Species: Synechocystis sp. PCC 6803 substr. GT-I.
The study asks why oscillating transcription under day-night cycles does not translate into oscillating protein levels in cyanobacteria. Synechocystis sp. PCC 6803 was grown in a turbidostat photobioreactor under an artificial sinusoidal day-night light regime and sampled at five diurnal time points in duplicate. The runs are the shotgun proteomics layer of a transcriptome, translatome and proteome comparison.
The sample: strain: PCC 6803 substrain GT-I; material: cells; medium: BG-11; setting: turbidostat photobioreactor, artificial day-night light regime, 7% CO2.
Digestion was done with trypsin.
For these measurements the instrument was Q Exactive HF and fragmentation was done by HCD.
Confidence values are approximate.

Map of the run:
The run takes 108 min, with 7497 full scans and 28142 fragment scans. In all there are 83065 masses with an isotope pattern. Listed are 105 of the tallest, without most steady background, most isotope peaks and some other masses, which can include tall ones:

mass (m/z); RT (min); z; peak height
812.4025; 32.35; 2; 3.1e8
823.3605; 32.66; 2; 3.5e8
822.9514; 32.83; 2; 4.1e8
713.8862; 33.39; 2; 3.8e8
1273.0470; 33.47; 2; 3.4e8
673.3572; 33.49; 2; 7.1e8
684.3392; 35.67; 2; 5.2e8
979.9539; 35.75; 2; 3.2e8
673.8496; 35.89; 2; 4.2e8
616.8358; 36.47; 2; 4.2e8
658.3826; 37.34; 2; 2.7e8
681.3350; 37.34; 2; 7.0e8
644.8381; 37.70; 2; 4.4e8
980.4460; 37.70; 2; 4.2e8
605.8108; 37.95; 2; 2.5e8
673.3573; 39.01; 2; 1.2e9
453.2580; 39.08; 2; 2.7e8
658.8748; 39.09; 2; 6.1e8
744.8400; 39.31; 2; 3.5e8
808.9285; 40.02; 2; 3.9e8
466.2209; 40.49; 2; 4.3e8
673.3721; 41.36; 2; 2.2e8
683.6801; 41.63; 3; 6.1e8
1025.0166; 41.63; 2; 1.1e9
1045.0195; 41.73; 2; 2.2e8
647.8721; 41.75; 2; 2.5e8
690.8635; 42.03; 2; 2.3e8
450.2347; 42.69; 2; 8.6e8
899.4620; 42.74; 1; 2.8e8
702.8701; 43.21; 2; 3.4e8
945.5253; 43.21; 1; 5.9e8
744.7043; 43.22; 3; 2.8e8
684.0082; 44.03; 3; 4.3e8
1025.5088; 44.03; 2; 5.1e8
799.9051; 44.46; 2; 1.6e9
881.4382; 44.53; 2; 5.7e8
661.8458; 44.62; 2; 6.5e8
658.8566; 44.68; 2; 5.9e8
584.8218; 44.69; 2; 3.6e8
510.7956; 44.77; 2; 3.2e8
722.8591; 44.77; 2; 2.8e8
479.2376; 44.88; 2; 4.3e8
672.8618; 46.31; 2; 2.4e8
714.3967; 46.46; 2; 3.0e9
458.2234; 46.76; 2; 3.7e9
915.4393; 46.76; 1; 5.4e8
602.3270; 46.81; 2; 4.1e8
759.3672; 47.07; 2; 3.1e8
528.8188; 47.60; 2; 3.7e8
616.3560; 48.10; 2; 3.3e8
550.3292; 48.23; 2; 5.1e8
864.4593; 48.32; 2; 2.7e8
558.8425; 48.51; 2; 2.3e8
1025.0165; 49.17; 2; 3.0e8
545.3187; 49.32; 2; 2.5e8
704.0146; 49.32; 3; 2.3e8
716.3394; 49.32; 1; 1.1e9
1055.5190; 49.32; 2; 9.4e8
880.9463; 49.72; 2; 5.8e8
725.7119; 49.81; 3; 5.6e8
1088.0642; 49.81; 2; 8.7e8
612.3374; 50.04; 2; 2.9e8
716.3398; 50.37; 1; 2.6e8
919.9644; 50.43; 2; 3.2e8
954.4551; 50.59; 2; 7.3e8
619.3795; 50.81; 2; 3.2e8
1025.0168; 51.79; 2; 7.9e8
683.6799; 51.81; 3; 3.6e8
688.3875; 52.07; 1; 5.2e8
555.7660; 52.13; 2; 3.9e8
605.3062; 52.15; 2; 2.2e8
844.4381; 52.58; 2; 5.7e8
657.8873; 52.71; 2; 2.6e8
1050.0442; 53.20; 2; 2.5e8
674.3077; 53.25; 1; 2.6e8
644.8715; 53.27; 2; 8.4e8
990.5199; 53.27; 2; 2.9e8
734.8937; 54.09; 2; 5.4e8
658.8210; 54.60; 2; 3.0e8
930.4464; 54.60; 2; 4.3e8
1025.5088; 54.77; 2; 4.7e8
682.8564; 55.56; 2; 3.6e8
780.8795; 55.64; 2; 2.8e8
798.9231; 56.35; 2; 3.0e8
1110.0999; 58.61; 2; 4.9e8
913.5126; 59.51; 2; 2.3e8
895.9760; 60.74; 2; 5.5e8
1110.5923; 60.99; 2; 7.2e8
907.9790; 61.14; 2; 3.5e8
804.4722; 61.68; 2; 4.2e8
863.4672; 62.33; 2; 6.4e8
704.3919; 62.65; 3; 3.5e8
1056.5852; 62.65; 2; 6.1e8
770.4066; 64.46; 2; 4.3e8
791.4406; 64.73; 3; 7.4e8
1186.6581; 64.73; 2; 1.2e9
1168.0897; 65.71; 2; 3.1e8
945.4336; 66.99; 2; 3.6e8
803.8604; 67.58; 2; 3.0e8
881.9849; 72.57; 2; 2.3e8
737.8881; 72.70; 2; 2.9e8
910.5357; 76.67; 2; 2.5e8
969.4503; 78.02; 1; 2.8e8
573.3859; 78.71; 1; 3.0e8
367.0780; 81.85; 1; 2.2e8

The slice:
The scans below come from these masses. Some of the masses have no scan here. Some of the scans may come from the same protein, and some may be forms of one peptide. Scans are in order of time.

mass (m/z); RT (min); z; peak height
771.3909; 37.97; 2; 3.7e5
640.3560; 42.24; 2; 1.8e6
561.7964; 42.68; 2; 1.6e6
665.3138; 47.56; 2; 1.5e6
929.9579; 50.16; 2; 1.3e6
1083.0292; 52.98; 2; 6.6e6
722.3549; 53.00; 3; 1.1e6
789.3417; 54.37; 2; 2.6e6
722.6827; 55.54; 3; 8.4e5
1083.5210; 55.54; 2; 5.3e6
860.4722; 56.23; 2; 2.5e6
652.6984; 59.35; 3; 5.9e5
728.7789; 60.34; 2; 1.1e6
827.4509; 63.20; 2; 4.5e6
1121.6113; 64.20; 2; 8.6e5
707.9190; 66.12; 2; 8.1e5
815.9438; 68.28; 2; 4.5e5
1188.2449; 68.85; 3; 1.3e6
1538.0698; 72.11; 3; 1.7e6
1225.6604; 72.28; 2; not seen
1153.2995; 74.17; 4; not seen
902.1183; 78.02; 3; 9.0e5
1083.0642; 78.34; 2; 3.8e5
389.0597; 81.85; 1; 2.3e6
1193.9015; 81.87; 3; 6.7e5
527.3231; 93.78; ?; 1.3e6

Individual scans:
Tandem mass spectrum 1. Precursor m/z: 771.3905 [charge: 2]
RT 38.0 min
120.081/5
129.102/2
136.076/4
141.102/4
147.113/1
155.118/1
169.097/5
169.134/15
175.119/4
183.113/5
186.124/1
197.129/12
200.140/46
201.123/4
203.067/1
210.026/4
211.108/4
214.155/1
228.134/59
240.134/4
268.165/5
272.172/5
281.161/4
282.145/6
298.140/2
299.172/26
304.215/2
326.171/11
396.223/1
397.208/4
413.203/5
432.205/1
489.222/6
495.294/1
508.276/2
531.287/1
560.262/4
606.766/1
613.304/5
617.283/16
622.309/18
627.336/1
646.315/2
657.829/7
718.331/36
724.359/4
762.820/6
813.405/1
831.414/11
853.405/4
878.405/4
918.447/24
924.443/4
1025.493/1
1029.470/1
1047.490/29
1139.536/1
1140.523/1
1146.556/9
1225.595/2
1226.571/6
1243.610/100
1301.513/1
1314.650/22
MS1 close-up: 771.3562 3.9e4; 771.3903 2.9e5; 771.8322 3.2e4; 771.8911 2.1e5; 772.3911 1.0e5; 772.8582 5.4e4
Peak annotations: 141.102 (int. AP-CO), 169.097 (int. AP), 169.134 (int. PV-CO), 175.119 (y1), 183.113 (int. SI-H2O), 197.129 (int. PV), 200.140 (a2), 201.123 (int. SI), 211.108 (b2-NH3), 228.134 (b2), 268.165 (int. APV), 272.172 (y2), 281.161 (b3-H2O), 282.145 (b3-NH3), 299.172 (b3), 326.171 (int. PVE), 396.223 (b4), 397.208 (int. APVE), 413.203 (int. PVES), 432.205 (y3), 489.222 (y4), 495.294 (b5), 560.262 (y5), 613.304 (y12-H2O 2+), 617.283 (y6), 622.309 (y12 2+), 627.336 (int. PVESIT), 657.829 (y13 2+), 718.331 (y7), 813.405 (y8-H2O), 831.414 (y8), 918.447 (y9), 1029.470 (y10-H2O), 1047.490 (y10), 1146.556 (y11), 1225.595 (y12-H2O), 1243.610 (y12), 1314.650 (y13)
Shortlist: {"NIAPVESITGAGC[+57.0215]PR": "near certain, 99%"}
Protein: Histidinol dehydrogenase homolog (slr0682, P72946)

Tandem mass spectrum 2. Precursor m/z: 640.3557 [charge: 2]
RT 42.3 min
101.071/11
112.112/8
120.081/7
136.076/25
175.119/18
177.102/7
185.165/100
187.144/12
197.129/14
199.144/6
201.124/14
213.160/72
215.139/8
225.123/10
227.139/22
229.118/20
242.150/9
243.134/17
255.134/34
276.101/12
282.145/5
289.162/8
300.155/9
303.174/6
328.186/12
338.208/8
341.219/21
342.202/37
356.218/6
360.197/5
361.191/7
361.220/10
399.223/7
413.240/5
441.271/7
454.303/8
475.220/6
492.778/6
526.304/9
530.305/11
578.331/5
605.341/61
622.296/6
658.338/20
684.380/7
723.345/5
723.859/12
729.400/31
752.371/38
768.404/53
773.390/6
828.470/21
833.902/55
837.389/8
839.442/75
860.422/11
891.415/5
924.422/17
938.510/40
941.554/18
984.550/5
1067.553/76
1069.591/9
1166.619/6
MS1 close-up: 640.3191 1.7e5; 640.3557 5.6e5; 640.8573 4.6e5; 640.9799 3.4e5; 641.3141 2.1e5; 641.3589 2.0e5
Peak annotations: 136.076 (imm. Y), 175.119 (y1), 185.165 (a2), 201.124 (int. VE-CO), 213.160 (b2), 229.118 (int. VE), 282.145 (int. EVA-H2O), 300.155 (int. EVA), 303.174 (y5 2+), 328.186 (int. VEV), 342.202 (b3), 399.223 (int. VEVA), 441.271 (b4), 605.341 (y5), 768.404 (y6), 839.442 (y7), 938.510 (y8), 1067.553 (y9), 1166.619 (y10)
Shortlist: {"IVEVAYPYVAR": "near certain, 99%"}
Protein: Uncharacterized protein slr1919 (slr1919, P73121)

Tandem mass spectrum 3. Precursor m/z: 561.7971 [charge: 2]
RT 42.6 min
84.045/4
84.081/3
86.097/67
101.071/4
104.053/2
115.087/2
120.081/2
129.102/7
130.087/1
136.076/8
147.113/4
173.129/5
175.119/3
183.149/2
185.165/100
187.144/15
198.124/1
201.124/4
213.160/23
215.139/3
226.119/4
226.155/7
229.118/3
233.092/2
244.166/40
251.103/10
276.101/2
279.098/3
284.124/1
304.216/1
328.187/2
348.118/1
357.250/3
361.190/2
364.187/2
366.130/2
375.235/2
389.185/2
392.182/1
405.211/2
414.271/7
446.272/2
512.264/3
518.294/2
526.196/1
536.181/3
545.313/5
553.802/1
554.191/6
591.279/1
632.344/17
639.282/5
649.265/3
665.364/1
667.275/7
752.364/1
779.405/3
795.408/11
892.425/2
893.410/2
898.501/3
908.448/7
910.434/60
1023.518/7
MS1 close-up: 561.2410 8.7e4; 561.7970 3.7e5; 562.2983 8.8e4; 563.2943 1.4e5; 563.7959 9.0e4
Peak annotations: 84.081 (imm. K-NH3), 86.097 (imm. L/I), 104.053 (imm. M), 129.102 (y1-H2O), 130.087 (y1-NH3), 136.076 (imm. Y), 147.113 (y1), 185.165 (a2), 201.124 (int. LN[+0.9840]-CO), 213.160 (b2), 226.155 (y2-H2O), 229.118 (int. LN[+0.9840]), 233.092 (int. YS-H2O), 244.166 (y2), 251.103 (int. YS), 276.101 (int. SMG), 279.098 (int. N[+0.9840]Y), 328.187 (b3), 348.118 (int. N[+0.9840]YS-H2O), 357.250 (y3), 366.130 (int. N[+0.9840]YS), 389.185 (int. SMGL), 392.182 (int. LN[+0.9840]Y), 414.271 (y4), 512.264 (y9 2+), 545.313 (y5), 632.344 (y6), 795.408 (y7), 892.425 (y8-H2O), 893.410 (y8-NH3), 910.434 (y8), 1023.518 (y9)
Shortlist: {"VLN[+0.9840]YSMGLPK": "near certain, 99%"}
Protein: NAD(P)H-quinone oxidoreductase subunit M (ndhM, P74338)

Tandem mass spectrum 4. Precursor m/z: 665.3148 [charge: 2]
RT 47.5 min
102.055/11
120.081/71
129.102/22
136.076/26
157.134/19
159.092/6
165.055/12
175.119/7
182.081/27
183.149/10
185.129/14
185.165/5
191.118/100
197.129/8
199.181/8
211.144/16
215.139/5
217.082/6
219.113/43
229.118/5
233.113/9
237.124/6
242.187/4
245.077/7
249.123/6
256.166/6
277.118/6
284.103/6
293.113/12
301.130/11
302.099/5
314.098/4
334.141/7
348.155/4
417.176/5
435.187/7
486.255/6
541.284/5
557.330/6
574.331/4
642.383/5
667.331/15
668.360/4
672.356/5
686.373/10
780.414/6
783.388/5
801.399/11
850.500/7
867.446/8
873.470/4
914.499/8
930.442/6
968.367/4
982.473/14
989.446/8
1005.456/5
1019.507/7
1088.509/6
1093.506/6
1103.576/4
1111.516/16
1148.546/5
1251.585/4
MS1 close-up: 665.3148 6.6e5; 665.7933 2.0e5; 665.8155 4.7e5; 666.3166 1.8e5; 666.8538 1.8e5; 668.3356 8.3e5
Peak annotations: 102.055 (imm. E), 120.081 (imm. F), 136.076 (imm. Y), 182.081 (y1), 191.118 (a2), 217.082 (int. ED-CO), 219.113 (b2), 229.118 (int. LD), 242.187 (int. LK), 245.077 (int. ED), 249.123 (int. FE-CO), 277.118 (int. FE), 293.113 (y2-H2O), 348.155 (b3), 486.255 (int. KLDE), 667.331 (y5), 780.414 (y6), 867.446 (y7), 982.473 (y8), 1019.507 (b9), 1093.506 (y9-H2O), 1111.516 (y9), 1148.546 (b10)
Shortlist: {"AFEDSLKLDEY": "near certain, 99%"}
Protein: Slr1398 protein (slr1398, P73190)

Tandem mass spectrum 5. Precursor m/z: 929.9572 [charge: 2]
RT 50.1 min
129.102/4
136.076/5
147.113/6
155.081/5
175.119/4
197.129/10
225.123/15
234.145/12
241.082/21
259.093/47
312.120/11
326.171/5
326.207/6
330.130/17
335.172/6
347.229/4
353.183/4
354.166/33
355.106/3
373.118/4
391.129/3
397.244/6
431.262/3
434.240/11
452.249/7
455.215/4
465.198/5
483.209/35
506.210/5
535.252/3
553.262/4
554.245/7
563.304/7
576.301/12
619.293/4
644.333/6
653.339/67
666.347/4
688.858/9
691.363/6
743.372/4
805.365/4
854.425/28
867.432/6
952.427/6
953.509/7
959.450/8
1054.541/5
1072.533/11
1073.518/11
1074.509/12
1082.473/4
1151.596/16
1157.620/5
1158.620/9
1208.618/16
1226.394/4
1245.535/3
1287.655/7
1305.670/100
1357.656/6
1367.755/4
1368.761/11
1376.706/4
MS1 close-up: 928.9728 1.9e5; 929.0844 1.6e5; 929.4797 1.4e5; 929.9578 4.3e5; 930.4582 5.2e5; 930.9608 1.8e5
Peak annotations: 129.102 (y1-H2O), 136.076 (imm. Y), 147.113 (y1), 155.081 (int. PG), 197.129 (a2), 225.123 (b2), 234.145 (y2), 241.082 (int. EE-H2O), 259.093 (int. EE), 312.120 (int. EEA-H2O), 326.171 (a3), 330.130 (int. EEA), 347.229 (y3), 353.183 (int. PGPT), 354.166 (b3), 452.249 (int. PGPTV), 455.215 (a4), 465.198 (b4-H2O), 483.209 (b4), 554.245 (b5), 563.304 (y5), 576.301 (y10 2+), 644.333 (y12-H2O 2+), 653.339 (y12 2+), 688.858 (y13 2+), 691.363 (y6), 805.365 (b8), 854.425 (y7), 1054.541 (y9), 1151.596 (y10), 1208.618 (y11), 1287.655 (y12-H2O), 1305.670 (y12), 1376.706 (y13)
Shortlist: {"[-17.0265]-QLEEAPGPTVYQSEISK": "near certain, 99%"}
Protein: Sll5033 protein (sll5033, Q6ZEU7)

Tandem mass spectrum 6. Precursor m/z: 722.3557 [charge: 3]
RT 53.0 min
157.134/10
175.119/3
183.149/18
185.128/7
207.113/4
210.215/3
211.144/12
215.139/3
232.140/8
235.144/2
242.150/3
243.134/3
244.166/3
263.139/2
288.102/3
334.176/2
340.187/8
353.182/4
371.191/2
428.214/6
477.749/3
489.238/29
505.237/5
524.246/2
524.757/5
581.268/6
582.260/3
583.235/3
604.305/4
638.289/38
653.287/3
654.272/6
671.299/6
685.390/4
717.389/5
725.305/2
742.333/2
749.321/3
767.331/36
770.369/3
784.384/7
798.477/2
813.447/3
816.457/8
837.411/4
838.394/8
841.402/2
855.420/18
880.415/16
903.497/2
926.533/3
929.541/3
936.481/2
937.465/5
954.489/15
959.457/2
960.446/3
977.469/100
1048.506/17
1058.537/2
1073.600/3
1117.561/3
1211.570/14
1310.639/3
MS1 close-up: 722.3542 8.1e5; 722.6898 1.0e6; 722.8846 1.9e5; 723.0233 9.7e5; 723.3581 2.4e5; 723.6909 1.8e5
Peak annotations: 157.134 (a2), 175.119 (y1), 183.149 (int. PL-CO), 185.128 (b2), 211.144 (int. PL), 215.139 (int. LE-CO), 232.140 (y2), 235.144 (int. VY-CO), 242.150 (int. GAL), 243.134 (int. LE), 263.139 (int. VY), 334.176 (int. AVY), 340.187 (int. PLE), 428.214 (b4), 489.238 (y9 2+), 524.246 (y4), 524.757 (y10 2+), 581.268 (y5), 583.235 (b6-NH3), 638.289 (y6), 653.287 (b7-H2O), 654.272 (b7-NH3), 671.299 (b7), 749.321 (y7-H2O), 767.331 (y7), 784.384 (b8), 837.411 (b9-H2O), 838.394 (b9-NH3), 855.420 (b9), 880.415 (y8), 936.481 (b10-H2O), 937.465 (b10-NH3), 954.489 (b10), 959.457 (y9-H2O), 960.446 (y9-NH3), 977.469 (y9), 1048.506 (y10), 1117.561 (b11), 1211.570 (y11), 1310.639 (y12)
Shortlist: {"ALENDGALAVYAPLEGGYEGR": "near certain, 99%"}
Protein: NAD(P)H-quinone oxidoreductase subunit N (ndhN, P74069)

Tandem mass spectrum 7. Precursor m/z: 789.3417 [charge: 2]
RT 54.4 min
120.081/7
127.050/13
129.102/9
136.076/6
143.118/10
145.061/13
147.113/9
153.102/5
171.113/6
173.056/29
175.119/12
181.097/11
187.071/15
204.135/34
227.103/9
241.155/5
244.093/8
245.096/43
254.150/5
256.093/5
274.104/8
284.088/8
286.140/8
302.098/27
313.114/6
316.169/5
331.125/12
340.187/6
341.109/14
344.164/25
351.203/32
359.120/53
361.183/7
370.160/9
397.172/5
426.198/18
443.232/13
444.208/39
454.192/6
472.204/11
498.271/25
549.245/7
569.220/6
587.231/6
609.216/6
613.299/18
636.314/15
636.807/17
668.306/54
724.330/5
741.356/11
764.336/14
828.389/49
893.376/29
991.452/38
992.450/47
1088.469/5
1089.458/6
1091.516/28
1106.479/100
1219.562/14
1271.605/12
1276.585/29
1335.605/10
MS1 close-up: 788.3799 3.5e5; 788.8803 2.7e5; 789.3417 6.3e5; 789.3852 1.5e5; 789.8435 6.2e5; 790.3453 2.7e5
Peak annotations: 120.081 (imm. F), 129.102 (y1-H2O), 136.076 (imm. Y), 143.118 (int. GI-CO), 145.061 (a2), 147.113 (y1), 171.113 (int. GI), 173.056 (b2), 187.071 (int. GE), 204.135 (y2), 244.093 (int. QD), 274.104 (a3), 284.088 (b3-H2O), 286.140 (int. GID), 302.098 (b3), 331.125 (a4), 341.109 (b4-H2O), 351.203 (y3), 359.120 (b4), 444.208 (a5), 454.192 (b5-H2O), 472.204 (b5), 498.271 (y4), 569.220 (b6-H2O), 587.231 (b6), 613.299 (y5), 724.330 (y6-NH3), 741.356 (y6), 828.389 (y7), 991.452 (y8), 992.450 (y8 13C), 1088.469 (y9-H2O), 1089.458 (y9-NH3), 1106.479 (y9), 1219.562 (y10), 1276.585 (y11)
Shortlist: {"N[+0.9840]GEGIDYSQDFFGK": "near certain, 99%"}
Protein: Asparagine--tRNA ligase (asnS, P52276)

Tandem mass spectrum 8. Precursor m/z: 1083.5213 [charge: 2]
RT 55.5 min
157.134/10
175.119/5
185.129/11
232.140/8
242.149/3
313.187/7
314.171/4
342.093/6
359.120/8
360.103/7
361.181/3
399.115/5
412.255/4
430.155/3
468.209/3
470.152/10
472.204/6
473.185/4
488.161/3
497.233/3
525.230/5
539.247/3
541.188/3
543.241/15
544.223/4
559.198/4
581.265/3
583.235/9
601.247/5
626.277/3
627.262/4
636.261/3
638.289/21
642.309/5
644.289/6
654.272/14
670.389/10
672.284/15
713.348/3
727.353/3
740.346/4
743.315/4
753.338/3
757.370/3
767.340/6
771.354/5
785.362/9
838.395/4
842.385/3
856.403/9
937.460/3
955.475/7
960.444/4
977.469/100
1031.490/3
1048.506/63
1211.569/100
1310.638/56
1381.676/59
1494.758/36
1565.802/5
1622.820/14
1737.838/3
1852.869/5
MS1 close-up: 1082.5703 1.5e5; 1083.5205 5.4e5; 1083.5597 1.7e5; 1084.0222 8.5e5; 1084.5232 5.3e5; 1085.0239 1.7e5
Against scan 6, this peptide measures about 0.98 Da heavier. Shared peaks include scan 6's y1, y2, y5, y6, y9, y10, y11 and y12. Shifted by that mass: scan 6's b7 to 672.284, b8 to 785.362, b9 to 856.403, b10 to 955.475.
Peak annotations: 157.134 (a2), 175.119 (y1), 185.129 (b2), 232.140 (y2), 242.149 (int. GAL), 313.187 (int. GALA), 314.171 (b3), 342.093 (int. EN[+0.9840]D-H2O), 359.120 (int. N[+0.9840]DGA), 360.103 (int. EN[+0.9840]D), 361.181 (y3), 473.185 (int. LEN[+0.9840]D), 544.223 (b5), 581.265 (y5), 583.235 (b6-H2O), 601.247 (b6), 638.289 (y6), 644.289 (a7), 654.272 (b7-H2O), 672.284 (b7), 757.370 (a8), 785.362 (b8), 838.395 (b9-H2O), 856.403 (b9), 937.460 (b10-H2O), 955.475 (b10), 960.444 (y9-NH3), 977.469 (y9), 1048.506 (y10), 1211.569 (y11), 1310.638 (y12), 1381.676 (y13), 1494.758 (y14), 1565.802 (y15), 1622.820 (y16), 1737.838 (y17), 1852.869 (y18)
Shortlist: {"ALEN[+0.9840]DGALAVYAPLEGGYEGR": "near certain, 98%"}
Protein: NAD(P)H-quinone oxidoreductase subunit N (ndhN, P74069)

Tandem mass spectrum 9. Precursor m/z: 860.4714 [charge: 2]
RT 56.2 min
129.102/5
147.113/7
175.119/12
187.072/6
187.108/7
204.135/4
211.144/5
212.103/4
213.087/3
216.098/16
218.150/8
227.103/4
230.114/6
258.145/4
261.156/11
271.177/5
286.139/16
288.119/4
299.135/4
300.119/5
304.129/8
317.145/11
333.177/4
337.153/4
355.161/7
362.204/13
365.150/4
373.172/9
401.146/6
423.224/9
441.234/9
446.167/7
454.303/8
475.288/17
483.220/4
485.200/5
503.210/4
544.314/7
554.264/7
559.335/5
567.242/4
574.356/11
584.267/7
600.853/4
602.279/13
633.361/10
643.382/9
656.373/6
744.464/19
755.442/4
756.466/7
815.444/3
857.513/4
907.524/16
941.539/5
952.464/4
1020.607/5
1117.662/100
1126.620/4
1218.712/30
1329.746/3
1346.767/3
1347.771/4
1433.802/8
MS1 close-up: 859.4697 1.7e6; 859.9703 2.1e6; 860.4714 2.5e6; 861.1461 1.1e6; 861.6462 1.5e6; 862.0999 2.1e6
Peak annotations: 129.102 (y1-H2O), 147.113 (y1), 187.072 (b2), 187.108 (y2-NH3), 204.135 (y2), 211.144 (int. PL), 212.103 (int. QT-H2O), 216.098 (int. SQ), 230.114 (int. QT), 258.145 (a3), 261.156 (y3), 286.139 (b3), 299.135 (int. SQT-H2O), 317.145 (int. SQT), 355.161 (b4-H2O), 362.204 (y4), 373.172 (b4), 475.288 (y5), 483.220 (b5-H2O), 544.314 (int. PLYGL), 559.335 (y11 2+), 574.356 (y6), 584.267 (b6-H2O), 600.853 (y12-H2O 2+), 602.279 (b6), 643.382 (int. PLYGLV), 744.464 (y8), 815.444 (y16-H2O 2+), 907.524 (y9), 1020.607 (y10), 1117.662 (y11), 1218.712 (y12), 1329.746 (y13-NH3), 1346.767 (y13), 1347.771 (y13 13C), 1433.802 (y14)
Shortlist: {"ADVSQTPLYGLVLTGGK selected as M+1": "near certain, 99%"}
Protein: Molybdenum cofactor biosynthesis bifunctional protein (moaC/mobA, Q55370)

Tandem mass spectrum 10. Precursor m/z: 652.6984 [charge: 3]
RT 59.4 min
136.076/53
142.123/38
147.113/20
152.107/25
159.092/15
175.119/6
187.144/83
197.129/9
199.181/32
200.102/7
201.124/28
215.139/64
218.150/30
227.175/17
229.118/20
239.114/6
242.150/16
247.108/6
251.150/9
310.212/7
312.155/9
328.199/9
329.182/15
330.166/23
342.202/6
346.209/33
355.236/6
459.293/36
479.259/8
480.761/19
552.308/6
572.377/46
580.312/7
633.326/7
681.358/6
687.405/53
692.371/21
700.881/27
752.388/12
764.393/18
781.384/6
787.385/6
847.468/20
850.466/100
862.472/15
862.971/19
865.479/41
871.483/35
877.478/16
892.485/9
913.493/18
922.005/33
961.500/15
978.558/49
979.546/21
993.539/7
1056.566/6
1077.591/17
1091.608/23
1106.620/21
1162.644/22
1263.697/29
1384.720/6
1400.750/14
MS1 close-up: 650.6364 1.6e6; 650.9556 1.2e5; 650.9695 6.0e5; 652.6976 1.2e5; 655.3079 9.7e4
Peak annotations: 136.076 (imm. Y), 147.113 (y1), 187.144 (a2), 197.129 (b2-H2O), 199.181 (int. LL-CO), 200.102 (int. QA), 201.124 (y2-NH3), 215.139 (b2), 218.150 (y2), 227.175 (int. LL), 229.118 (int. DL), 239.114 (int. HT), 242.150 (int. LQ), 251.150 (int. LH), 312.155 (b3-H2O), 328.199 (y3-H2O), 329.182 (y3-NH3), 330.166 (b3), 342.202 (int. DLL), 346.209 (y3), 355.236 (int. LLQ), 459.293 (y4), 479.259 (int. DLLH), 480.761 (y8-H2O 2+), 572.377 (y5), 687.405 (y6), 692.371 (y12-NH3 2+), 700.881 (y12 2+), 847.468 (b8-H2O), 850.466 (y7), 862.472 (y15-H2O 2+), 862.971 (y15-NH3 2+), 865.479 (b8), 871.483 (y15 2+), 913.493 (y16-NH3 2+), 922.005 (y16 2+), 961.500 (y8-NH3), 978.558 (b9), 1091.608 (y9), 1106.620 (b10), 1162.644 (y10), 1263.697 (y11), 1384.720 (b12), 1400.750 (y12)
Shortlist: {"LTDLLHTALQYDLLQAK": "near certain, 99%"}
Protein: Sll0147 protein (sll0147, P74454)

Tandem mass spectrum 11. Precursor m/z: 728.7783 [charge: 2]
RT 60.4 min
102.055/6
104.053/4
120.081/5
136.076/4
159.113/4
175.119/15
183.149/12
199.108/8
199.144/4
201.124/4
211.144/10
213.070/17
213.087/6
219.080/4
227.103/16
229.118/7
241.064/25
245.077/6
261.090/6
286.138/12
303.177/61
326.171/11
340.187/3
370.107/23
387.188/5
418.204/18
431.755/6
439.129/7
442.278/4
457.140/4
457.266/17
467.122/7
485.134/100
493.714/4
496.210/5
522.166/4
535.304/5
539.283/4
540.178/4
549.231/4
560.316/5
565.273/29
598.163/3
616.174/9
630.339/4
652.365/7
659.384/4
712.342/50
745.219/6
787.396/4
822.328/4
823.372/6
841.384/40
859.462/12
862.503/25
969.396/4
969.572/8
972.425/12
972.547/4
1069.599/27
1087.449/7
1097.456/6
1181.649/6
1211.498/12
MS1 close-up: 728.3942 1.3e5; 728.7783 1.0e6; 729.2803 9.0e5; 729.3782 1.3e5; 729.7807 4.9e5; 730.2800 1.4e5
Peak annotations: 102.055 (imm. E), 104.053 (imm. M), 120.081 (imm. F), 175.119 (y1), 199.108 (int. PE-CO), 213.070 (a2), 227.103 (int. PE), 241.064 (b2), 245.077 (int. ED), 261.090 (int. ME), 303.177 (y2), 370.107 (b3), 418.204 (y3), 457.140 (a4), 467.122 (b4-H2O), 485.134 (b4), 565.273 (y4), 598.163 (b5-H2O), 616.174 (b5), 712.342 (y5), 745.219 (b6), 823.372 (y6-H2O), 841.384 (y6), 972.425 (y7), 1087.449 (y8)
Shortlist: {"C[+39.9949]PEDMEFFDQR": "likely, 75%"}
Protein: Asparagine--tRNA ligase (asnS, P52276), if the peptide is right

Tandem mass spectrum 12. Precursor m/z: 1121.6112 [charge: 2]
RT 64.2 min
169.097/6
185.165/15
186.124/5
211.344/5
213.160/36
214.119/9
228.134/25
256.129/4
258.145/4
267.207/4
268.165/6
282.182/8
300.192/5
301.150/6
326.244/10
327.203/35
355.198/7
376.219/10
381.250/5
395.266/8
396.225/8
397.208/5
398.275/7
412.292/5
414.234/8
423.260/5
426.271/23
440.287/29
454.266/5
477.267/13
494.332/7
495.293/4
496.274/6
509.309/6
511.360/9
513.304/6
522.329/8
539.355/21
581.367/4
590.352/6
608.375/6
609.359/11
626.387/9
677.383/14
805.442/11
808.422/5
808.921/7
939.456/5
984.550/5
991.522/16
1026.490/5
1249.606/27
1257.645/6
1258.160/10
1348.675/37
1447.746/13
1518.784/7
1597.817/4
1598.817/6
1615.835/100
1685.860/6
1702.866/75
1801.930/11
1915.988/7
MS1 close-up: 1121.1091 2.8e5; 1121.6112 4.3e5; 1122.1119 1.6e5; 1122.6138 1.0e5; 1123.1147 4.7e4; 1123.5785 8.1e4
Peak annotations: 169.097 (int. PA), 185.165 (a2), 186.124 (int. NV-CO), 213.160 (b2), 214.119 (int. NV), 228.134 (int. LN), 256.129 (int. SPA), 258.145 (y2-NH3), 268.165 (int. PAV), 301.150 (int. NVS), 326.244 (b3), 327.203 (int. VLN), 355.198 (int. VSPA), 376.219 (y3), 412.292 (a4), 414.234 (int. LNVS), 423.260 (b4-NH3), 426.271 (int. VLNV), 440.287 (b4), 477.267 (y4), 496.274 (int. PAVVE), 511.360 (a5), 522.329 (b5-NH3), 539.355 (b5), 590.352 (y5), 608.375 (b6-H2O), 609.359 (b6-NH3), 626.387 (b6), 677.383 (y6), 805.442 (y7), 808.422 (y14 2+), 808.921 (y14 2+ 13C), 991.522 (y8), 1249.606 (y10), 1348.675 (y11), 1447.746 (y12), 1518.784 (y13), 1597.817 (y14-H2O), 1598.817 (y14-NH3), 1615.835 (y14), 1702.866 (y15), 1801.930 (y16), 1915.988 (y17)
Shortlist: {"IVLNVSPAVVEEWQSLTTQK selected as M+1": "near certain, 99%"}
Protein: Sll5033 protein (sll5033, Q6ZEU7)

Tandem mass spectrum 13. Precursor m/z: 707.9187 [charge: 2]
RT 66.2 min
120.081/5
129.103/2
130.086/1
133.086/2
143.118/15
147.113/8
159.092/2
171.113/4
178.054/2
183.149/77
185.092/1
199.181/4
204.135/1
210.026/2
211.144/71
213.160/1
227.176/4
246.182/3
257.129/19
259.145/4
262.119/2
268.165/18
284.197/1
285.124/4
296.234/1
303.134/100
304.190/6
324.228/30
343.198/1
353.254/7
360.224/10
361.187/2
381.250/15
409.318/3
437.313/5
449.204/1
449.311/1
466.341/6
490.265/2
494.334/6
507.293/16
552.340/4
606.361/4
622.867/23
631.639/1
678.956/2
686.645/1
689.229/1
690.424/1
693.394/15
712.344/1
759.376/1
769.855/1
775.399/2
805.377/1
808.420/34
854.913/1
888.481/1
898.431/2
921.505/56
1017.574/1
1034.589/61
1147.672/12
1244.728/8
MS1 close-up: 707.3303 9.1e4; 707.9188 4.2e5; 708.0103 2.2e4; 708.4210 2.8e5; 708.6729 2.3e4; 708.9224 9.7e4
Peak annotations: 120.081 (imm. F), 129.103 (y1-H2O), 130.086 (y1-NH3), 143.118 (a2), 147.113 (y1), 171.113 (b2), 183.149 (int. LP-CO), 199.181 (int. II-CO), 211.144 (int. LP), 227.176 (int. II), 246.182 (y2), 262.119 (int. FN), 268.165 (b3), 324.228 (int. LPI), 343.198 (y3-NH3), 353.254 (a4), 360.224 (y3), 361.187 (int. VFN), 381.250 (b4), 437.313 (int. LPII), 449.204 (int. DSVF), 466.341 (a5), 490.265 (y4-NH3), 494.334 (b5), 507.293 (y4), 552.340 (int. PIILD), 606.361 (y5), 622.867 (y11 2+), 693.394 (y6), 808.420 (y7), 921.505 (y8), 1034.589 (y9), 1147.672 (y10), 1244.728 (y11)
Shortlist: {"GLPIILDSVFNVK": "near certain, 99%"}
Protein: Slr1398 protein (slr1398, P73190)

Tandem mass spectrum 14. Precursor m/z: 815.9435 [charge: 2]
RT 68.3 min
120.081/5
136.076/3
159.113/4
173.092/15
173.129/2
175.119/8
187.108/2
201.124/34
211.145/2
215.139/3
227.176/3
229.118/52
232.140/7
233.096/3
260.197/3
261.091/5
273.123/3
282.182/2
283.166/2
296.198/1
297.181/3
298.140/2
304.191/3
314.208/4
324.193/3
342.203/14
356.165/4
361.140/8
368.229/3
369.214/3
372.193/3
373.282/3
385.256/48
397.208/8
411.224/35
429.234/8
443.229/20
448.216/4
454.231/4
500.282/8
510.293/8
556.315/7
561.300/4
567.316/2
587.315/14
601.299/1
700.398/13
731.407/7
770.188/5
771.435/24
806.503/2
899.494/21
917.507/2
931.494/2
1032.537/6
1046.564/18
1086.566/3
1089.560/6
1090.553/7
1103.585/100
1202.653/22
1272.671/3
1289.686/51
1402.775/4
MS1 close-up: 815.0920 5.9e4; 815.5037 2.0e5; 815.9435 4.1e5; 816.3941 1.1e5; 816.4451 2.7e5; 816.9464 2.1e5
Peak annotations: 120.081 (imm. F), 159.113 (int. SV-CO), 175.119 (y1), 187.108 (int. SV), 201.124 (a2), 211.145 (int. PI), 227.176 (int. LI), 229.118 (b2), 314.208 (a3), 324.193 (b3-H2O), 342.203 (b3), 368.229 (y3-NH3), 385.256 (y3), 411.224 (b4-H2O), 429.234 (b4), 500.282 (y4), 510.293 (b5-H2O), 567.316 (b6-H2O), 587.315 (y5), 700.398 (y6), 771.435 (y7), 899.494 (y8), 931.494 (b9), 1046.564 (y9), 1086.566 (y10-NH3), 1103.585 (y10), 1202.653 (y11), 1289.686 (y12), 1402.775 (y13)
Shortlist: {"DLISVGFQALSDPIR": "near certain, 99%"}
Protein: Arsenical resistance operon repressor (arsA, P73808)

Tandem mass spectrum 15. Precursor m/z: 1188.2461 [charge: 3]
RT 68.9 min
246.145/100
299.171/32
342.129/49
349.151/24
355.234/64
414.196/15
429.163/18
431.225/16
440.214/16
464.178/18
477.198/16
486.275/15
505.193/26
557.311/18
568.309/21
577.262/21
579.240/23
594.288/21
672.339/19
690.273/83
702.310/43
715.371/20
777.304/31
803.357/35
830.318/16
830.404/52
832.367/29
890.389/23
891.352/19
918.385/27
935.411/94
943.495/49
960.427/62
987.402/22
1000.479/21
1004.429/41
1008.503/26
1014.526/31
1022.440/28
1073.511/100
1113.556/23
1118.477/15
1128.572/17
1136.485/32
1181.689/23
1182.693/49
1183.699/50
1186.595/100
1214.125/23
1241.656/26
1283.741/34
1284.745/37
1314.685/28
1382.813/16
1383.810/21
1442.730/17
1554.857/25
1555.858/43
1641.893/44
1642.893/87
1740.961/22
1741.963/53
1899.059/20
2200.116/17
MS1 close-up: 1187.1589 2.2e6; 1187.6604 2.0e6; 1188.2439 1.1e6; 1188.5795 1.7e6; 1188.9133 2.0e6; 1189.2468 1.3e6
Peak annotations: 246.145 (y2), 299.171 (int. IAN), 342.129 (int. PED), 349.151 (int. YGQ), 355.234 (b3), 414.196 (y4-NH3), 429.163 (int. SPED), 431.225 (y4), 440.214 (int. PDNL), 464.178 (int. DYGQ), 486.275 (b4), 505.193 (int. PEDY), 557.311 (b5), 577.262 (y5-NH3), 594.288 (y5), 672.339 (b6), 690.273 (int. PEDYGQ), 702.310 (int. PDNLFD), 832.367 (b7), 918.385 (y8-NH3), 935.411 (y8), 960.427 (b8), 1004.429 (y9-H2O), 1008.503 (b17 2+), 1022.440 (y9), 1073.511 (b9), 1118.477 (y10-H2O), 1136.485 (y10), 1186.595 (b10), 1214.125 (b21 2+), 1314.685 (b11), 2200.116 (b19)
Shortlist: {"ILQMADC[+57.0215]QLIKPDNLFDIANINSPEDYGQIN": "near certain, 99%"}
Protein: Molybdenum cofactor biosynthesis bifunctional protein (moaC/mobA, Q55370)

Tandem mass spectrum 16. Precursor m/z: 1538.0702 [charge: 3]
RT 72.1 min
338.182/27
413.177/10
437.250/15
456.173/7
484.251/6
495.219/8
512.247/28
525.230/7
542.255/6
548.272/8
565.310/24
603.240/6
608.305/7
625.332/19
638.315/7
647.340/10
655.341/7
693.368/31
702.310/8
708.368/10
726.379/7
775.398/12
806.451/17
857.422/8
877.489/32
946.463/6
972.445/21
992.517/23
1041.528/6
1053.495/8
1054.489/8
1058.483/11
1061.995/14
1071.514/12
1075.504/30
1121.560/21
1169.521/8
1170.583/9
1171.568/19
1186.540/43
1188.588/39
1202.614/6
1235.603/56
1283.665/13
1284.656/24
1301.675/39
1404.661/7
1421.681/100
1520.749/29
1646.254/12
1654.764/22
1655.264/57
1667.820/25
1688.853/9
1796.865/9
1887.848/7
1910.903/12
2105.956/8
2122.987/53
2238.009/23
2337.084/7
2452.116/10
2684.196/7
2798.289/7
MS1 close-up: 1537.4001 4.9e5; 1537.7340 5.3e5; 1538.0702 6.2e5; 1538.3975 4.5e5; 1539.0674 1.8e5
Peak annotations: 338.182 (y2), 413.177 (int. PSNN), 437.250 (y3), 456.173 (int. PDNE), 512.247 (int. PSNNV), 548.272 (b5), 565.310 (y4), 603.240 (int. PDNEF), 625.332 (int. PSNNVL), 647.340 (b6), 693.368 (y5), 702.310 (int. PDNEFV), 775.398 (b7), 806.451 (y6), 877.489 (y7), 946.463 (b9), 992.517 (y8), 1058.483 (b10-NH3), 1061.995 (y17 2+), 1075.504 (b10), 1121.560 (y9), 1170.583 (b11-H2O), 1171.568 (b11-NH3), 1188.588 (b11), 1235.603 (y10), 1283.665 (b12-H2O), 1284.656 (b12-NH3), 1301.675 (b12), 1404.661 (y11-NH3), 1421.681 (y11), 1520.749 (y12), 1646.254 (y28-NH3 2+), 1654.764 (y28 2+), 1655.264 (y28 2+ 13C), 1667.820 (y13), 1796.865 (y14), 1910.903 (y15), 2105.956 (y17-NH3), 2122.987 (y17), 2238.009 (y18), 2337.084 (y19), 2452.116 (y20), 2684.196 (y22)
Shortlist: {"IFSAEVQGNELIPSNNVLTMDVDPDNEFVWNEDALQQVYR selected as M+3": "near certain, 99%"}
Protein: NAD(P)H-quinone oxidoreductase subunit M (ndhM, P74338)

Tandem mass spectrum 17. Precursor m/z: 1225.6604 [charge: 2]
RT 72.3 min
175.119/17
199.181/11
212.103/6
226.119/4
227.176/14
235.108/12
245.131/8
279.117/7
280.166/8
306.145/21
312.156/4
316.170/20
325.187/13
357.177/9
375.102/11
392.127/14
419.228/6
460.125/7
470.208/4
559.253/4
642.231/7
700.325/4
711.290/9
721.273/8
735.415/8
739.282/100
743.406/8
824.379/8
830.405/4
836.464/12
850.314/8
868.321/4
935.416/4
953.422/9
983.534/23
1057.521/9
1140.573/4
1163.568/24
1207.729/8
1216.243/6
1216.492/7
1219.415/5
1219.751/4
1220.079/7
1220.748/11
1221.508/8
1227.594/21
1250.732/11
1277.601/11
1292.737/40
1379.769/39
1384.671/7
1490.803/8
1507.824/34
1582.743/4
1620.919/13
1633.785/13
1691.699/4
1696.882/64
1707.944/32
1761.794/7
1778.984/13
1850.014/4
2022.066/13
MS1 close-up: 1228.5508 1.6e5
Peak annotations: 175.119 (y1), 245.131 (b2), 306.145 (int. FTG), 316.170 (b3), 357.177 (int. AIGD), 735.415 (y7), 830.405 (b9), 836.464 (y8), 983.534 (y9), 1140.573 (b12-H2O), 1292.737 (y12), 1379.769 (y13), 1490.803 (y14-NH3), 1507.824 (y14), 1620.919 (y15), 1707.944 (y16), 1778.984 (y17), 1850.014 (y18), 2022.066 (y20)
Shortlist: {"LMAIGDAASLQSPLVFTGFGSLVR": "near certain, 99%"}
Protein: Sll0147 protein (sll0147, P74454)

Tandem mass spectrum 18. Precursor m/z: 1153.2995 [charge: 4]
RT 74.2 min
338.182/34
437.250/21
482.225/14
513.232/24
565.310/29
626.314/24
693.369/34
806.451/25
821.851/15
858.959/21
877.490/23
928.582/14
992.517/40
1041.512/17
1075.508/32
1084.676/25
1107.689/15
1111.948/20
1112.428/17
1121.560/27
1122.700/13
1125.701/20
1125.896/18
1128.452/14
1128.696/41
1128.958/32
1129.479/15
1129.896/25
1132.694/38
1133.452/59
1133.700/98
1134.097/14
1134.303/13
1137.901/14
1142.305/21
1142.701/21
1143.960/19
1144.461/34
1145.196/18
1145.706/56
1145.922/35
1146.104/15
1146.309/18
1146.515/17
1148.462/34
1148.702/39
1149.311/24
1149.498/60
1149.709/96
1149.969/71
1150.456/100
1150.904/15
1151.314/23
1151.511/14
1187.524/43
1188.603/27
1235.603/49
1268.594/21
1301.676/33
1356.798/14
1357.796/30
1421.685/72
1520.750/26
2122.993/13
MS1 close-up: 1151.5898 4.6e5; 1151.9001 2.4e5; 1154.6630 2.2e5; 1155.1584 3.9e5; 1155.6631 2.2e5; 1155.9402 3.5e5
Peak annotations: 338.182 (y2), 437.250 (y3), 565.310 (y4), 693.369 (y5), 806.451 (y6), 877.490 (y7), 992.517 (y8), 1075.508 (b10), 1121.560 (y9), 1235.603 (y10), 1301.676 (b12), 1421.685 (y11), 1520.750 (y12), 2122.993 (y17)
Shortlist: {"IFSAEVQGNELIPSNNVLTMDVDPDNEFVWNEDALQQVYR selected as M+1": "long shot, 30%", "IFSAEVQGNELIPSNN[+0.9840]VLTMDVDPDNEFVWNEDALQQVYR": "long shot, 25%", "IFSAEVQGNELIPSN[+0.9840]NVLTMDVDPDNEFVWNEDALQQVYR": "long shot, 25%", "IFSAEVQGNELIPSNNVLTMDVDPDN[+0.9840]EFVWNEDALQQVYR": "long shot, 5%"}
A deamidated peptide is hard to tell from a heavier isotope of the unmodified one.
Protein: NAD(P)H-quinone oxidoreductase subunit M (ndhM, P74338)

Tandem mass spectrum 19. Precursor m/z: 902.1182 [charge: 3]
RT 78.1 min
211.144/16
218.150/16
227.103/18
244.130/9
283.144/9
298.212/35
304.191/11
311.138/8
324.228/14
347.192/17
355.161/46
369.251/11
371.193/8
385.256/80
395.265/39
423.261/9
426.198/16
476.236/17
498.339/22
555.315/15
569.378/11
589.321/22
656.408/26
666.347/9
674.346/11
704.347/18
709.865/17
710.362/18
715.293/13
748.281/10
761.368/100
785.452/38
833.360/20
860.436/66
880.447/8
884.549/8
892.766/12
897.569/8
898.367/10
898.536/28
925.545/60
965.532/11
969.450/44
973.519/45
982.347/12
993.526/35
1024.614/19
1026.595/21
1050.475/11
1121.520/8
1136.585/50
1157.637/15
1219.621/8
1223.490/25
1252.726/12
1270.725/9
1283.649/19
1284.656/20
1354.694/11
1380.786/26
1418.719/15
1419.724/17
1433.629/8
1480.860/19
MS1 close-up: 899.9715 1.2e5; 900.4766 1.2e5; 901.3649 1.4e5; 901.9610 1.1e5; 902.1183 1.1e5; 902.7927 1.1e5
Peak annotations: 324.228 (int. PIL), 371.193 (int. QLE), 385.256 (y3), 395.265 (int. AIPL), 498.339 (y4), 569.378 (y5), 656.408 (y6), 785.452 (y7), 880.447 (precursor-CH4SO 3+), 898.536 (y8), 982.347 (b9), 1026.595 (y9), 1157.637 (y10), 1223.490 (b11), 1270.725 (y11), 1433.629 (b13), 1480.860 (y13)
Shortlist: {"M[+15.9949]SPDAGEYDLQPILMQLESAIPLR selected as M+1": "very likely, 90%"}
Protein: Sll5033 protein (sll5033, Q6ZEU7)

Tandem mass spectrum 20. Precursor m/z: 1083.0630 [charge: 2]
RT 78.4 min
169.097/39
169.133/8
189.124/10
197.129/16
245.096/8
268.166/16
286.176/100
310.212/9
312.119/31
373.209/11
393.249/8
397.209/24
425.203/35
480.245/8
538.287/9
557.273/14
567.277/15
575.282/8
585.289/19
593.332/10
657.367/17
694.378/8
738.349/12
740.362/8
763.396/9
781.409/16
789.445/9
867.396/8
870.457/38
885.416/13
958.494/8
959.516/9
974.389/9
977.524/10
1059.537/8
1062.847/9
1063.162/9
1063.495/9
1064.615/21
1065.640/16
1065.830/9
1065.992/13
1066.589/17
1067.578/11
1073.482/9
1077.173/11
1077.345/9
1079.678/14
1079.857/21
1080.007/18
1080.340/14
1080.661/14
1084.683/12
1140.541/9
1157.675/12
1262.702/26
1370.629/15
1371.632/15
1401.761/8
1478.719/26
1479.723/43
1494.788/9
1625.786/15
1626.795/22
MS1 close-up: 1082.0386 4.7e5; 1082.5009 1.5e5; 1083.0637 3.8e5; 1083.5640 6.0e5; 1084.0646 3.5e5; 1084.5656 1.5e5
Peak annotations: 189.124 (y2), 268.166 (y3-H2O), 286.176 (y3), 310.212 (int. LPV), 373.209 (y4), 393.249 (int. PVPV), 397.209 (int. PAVE), 585.289 (y6-H2O), 593.332 (int. PVPAVE), 870.457 (y9), 885.416 (b8-H2O), 1066.589 (y11), 1262.702 (y13)
Shortlist: {"GSTFYFSLPVPVPAVETSPAV": "very likely, 90%"}
Protein: histidine kinase (slr1393, P73184)

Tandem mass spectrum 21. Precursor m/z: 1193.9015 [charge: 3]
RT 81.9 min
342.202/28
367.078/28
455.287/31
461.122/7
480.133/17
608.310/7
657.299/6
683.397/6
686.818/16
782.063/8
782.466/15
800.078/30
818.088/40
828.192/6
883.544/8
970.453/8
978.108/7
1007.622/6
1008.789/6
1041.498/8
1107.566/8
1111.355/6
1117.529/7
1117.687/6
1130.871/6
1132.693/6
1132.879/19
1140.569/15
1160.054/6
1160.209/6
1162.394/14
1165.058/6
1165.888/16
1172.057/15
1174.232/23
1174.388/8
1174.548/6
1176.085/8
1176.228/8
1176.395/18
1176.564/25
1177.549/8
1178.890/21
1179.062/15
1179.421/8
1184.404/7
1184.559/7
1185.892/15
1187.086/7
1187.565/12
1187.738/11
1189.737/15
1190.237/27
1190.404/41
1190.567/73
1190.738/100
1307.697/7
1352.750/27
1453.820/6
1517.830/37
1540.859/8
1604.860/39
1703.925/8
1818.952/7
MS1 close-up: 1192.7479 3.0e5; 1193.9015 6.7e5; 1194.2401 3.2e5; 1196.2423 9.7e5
Peak annotations: no assignments
Shortlist: unidentified

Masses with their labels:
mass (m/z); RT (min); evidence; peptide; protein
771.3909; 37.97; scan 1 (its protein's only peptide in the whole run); NIAPVESITGAGC[+57.0215]PR; slr0682 (rests on one peptide)
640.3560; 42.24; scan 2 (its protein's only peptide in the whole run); IVEVAYPYVAR; slr1919 (rests on one peptide)
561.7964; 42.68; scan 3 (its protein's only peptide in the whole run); VLN[+0.9840]YSMGLPK; ndhM (rests on one peptide)
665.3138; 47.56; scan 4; AFEDSLKLDEY; Slr1398 protein (P73190)
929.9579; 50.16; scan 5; [-17.0265]-QLEEAPGPTVYQSEISK; Sll5033 protein (Q6ZEU7)
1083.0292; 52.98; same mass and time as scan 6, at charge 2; ALENDGALAVYAPLEGGYEGR; ndhN
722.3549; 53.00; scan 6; ALENDGALAVYAPLEGGYEGR; ndhN
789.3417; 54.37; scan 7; N[+0.9840]GEGIDYSQDFFGK; asnS
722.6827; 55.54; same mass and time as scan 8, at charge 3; ALEN[+0.9840]DGALAVYAPLEGGYEGR; ndhN
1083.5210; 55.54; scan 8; ALEN[+0.9840]DGALAVYAPLEGGYEGR; ndhN
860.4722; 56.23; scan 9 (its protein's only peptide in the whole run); ADVSQTPLYGLVLTGGK selected as M+1; moaC/mobA (rests on one peptide)
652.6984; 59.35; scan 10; LTDLLHTALQYDLLQAK; Sll0147 protein (P74454)
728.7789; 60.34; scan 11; C[+39.9949]PEDMEFFDQR (uncertain); asnS, if the peptide is right
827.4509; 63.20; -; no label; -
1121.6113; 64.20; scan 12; IVLNVSPAVVEEWQSLTTQK selected as M+1; Sll5033 protein (Q6ZEU7)
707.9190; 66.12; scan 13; GLPIILDSVFNVK; Slr1398 protein (P73190)
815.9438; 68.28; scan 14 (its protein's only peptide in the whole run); DLISVGFQALSDPIR; arsA (rests on one peptide)
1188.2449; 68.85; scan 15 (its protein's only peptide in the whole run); ILQMADC[+57.0215]QLIKPDNLFDIANINSPEDYGQIN; moaC/mobA (rests on one peptide)
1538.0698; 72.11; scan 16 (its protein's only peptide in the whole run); IFSAEVQGNELIPSNNVLTMDVDPDNEFVWNEDALQQVYR selected as M+3; ndhM (rests on one peptide)
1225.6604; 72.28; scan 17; LMAIGDAASLQSPLVFTGFGSLVR; Sll0147 protein (P74454)
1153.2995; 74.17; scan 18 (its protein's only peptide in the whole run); IFSAEVQGNELIPSNNVLTMDVDPDNEFVWNEDALQQVYR selected as M+1 (uncertain); ndhM (rests on one peptide)
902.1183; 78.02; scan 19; M[+15.9949]SPDAGEYDLQPILMQLESAIPLR selected as M+1; Sll5033 protein (Q6ZEU7)
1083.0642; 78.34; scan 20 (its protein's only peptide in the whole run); GSTFYFSLPVPVPAVETSPAV; histidine kinase (P73184) (rests on one peptide)
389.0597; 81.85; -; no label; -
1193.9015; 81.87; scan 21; no label; -
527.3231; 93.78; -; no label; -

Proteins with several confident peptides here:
- Scans 3, 16 and 18: 2 peptides of NAD(P)H-quinone oxidoreductase subunit M (ndhM, P74338). These scans cover residues 12-51 and 98-107 of its 121 residues.
- Scans 4 and 13: 2 peptides of Slr1398 protein (slr1398, P73190). These scans cover residues 227-250 of its 250 residues.
- Scans 5, 12 and 19: 3 peptides of Sll5033 protein (sll5033, Q6ZEU7). These scans cover residues 36-52, 126-149 and 160-179 of its 179 residues.
- Scans 9 and 15: 2 peptides of Molybdenum cofactor biosynthesis bifunctional protein (moaC/mobA, Q55370). These scans cover residues 155-171 and 317-347 of its 347 residues.
- Scans 10 and 17: 2 peptides of Sll0147 protein (sll0147, P74454). These scans cover residues 468-491 and 496-512 of its 668 residues.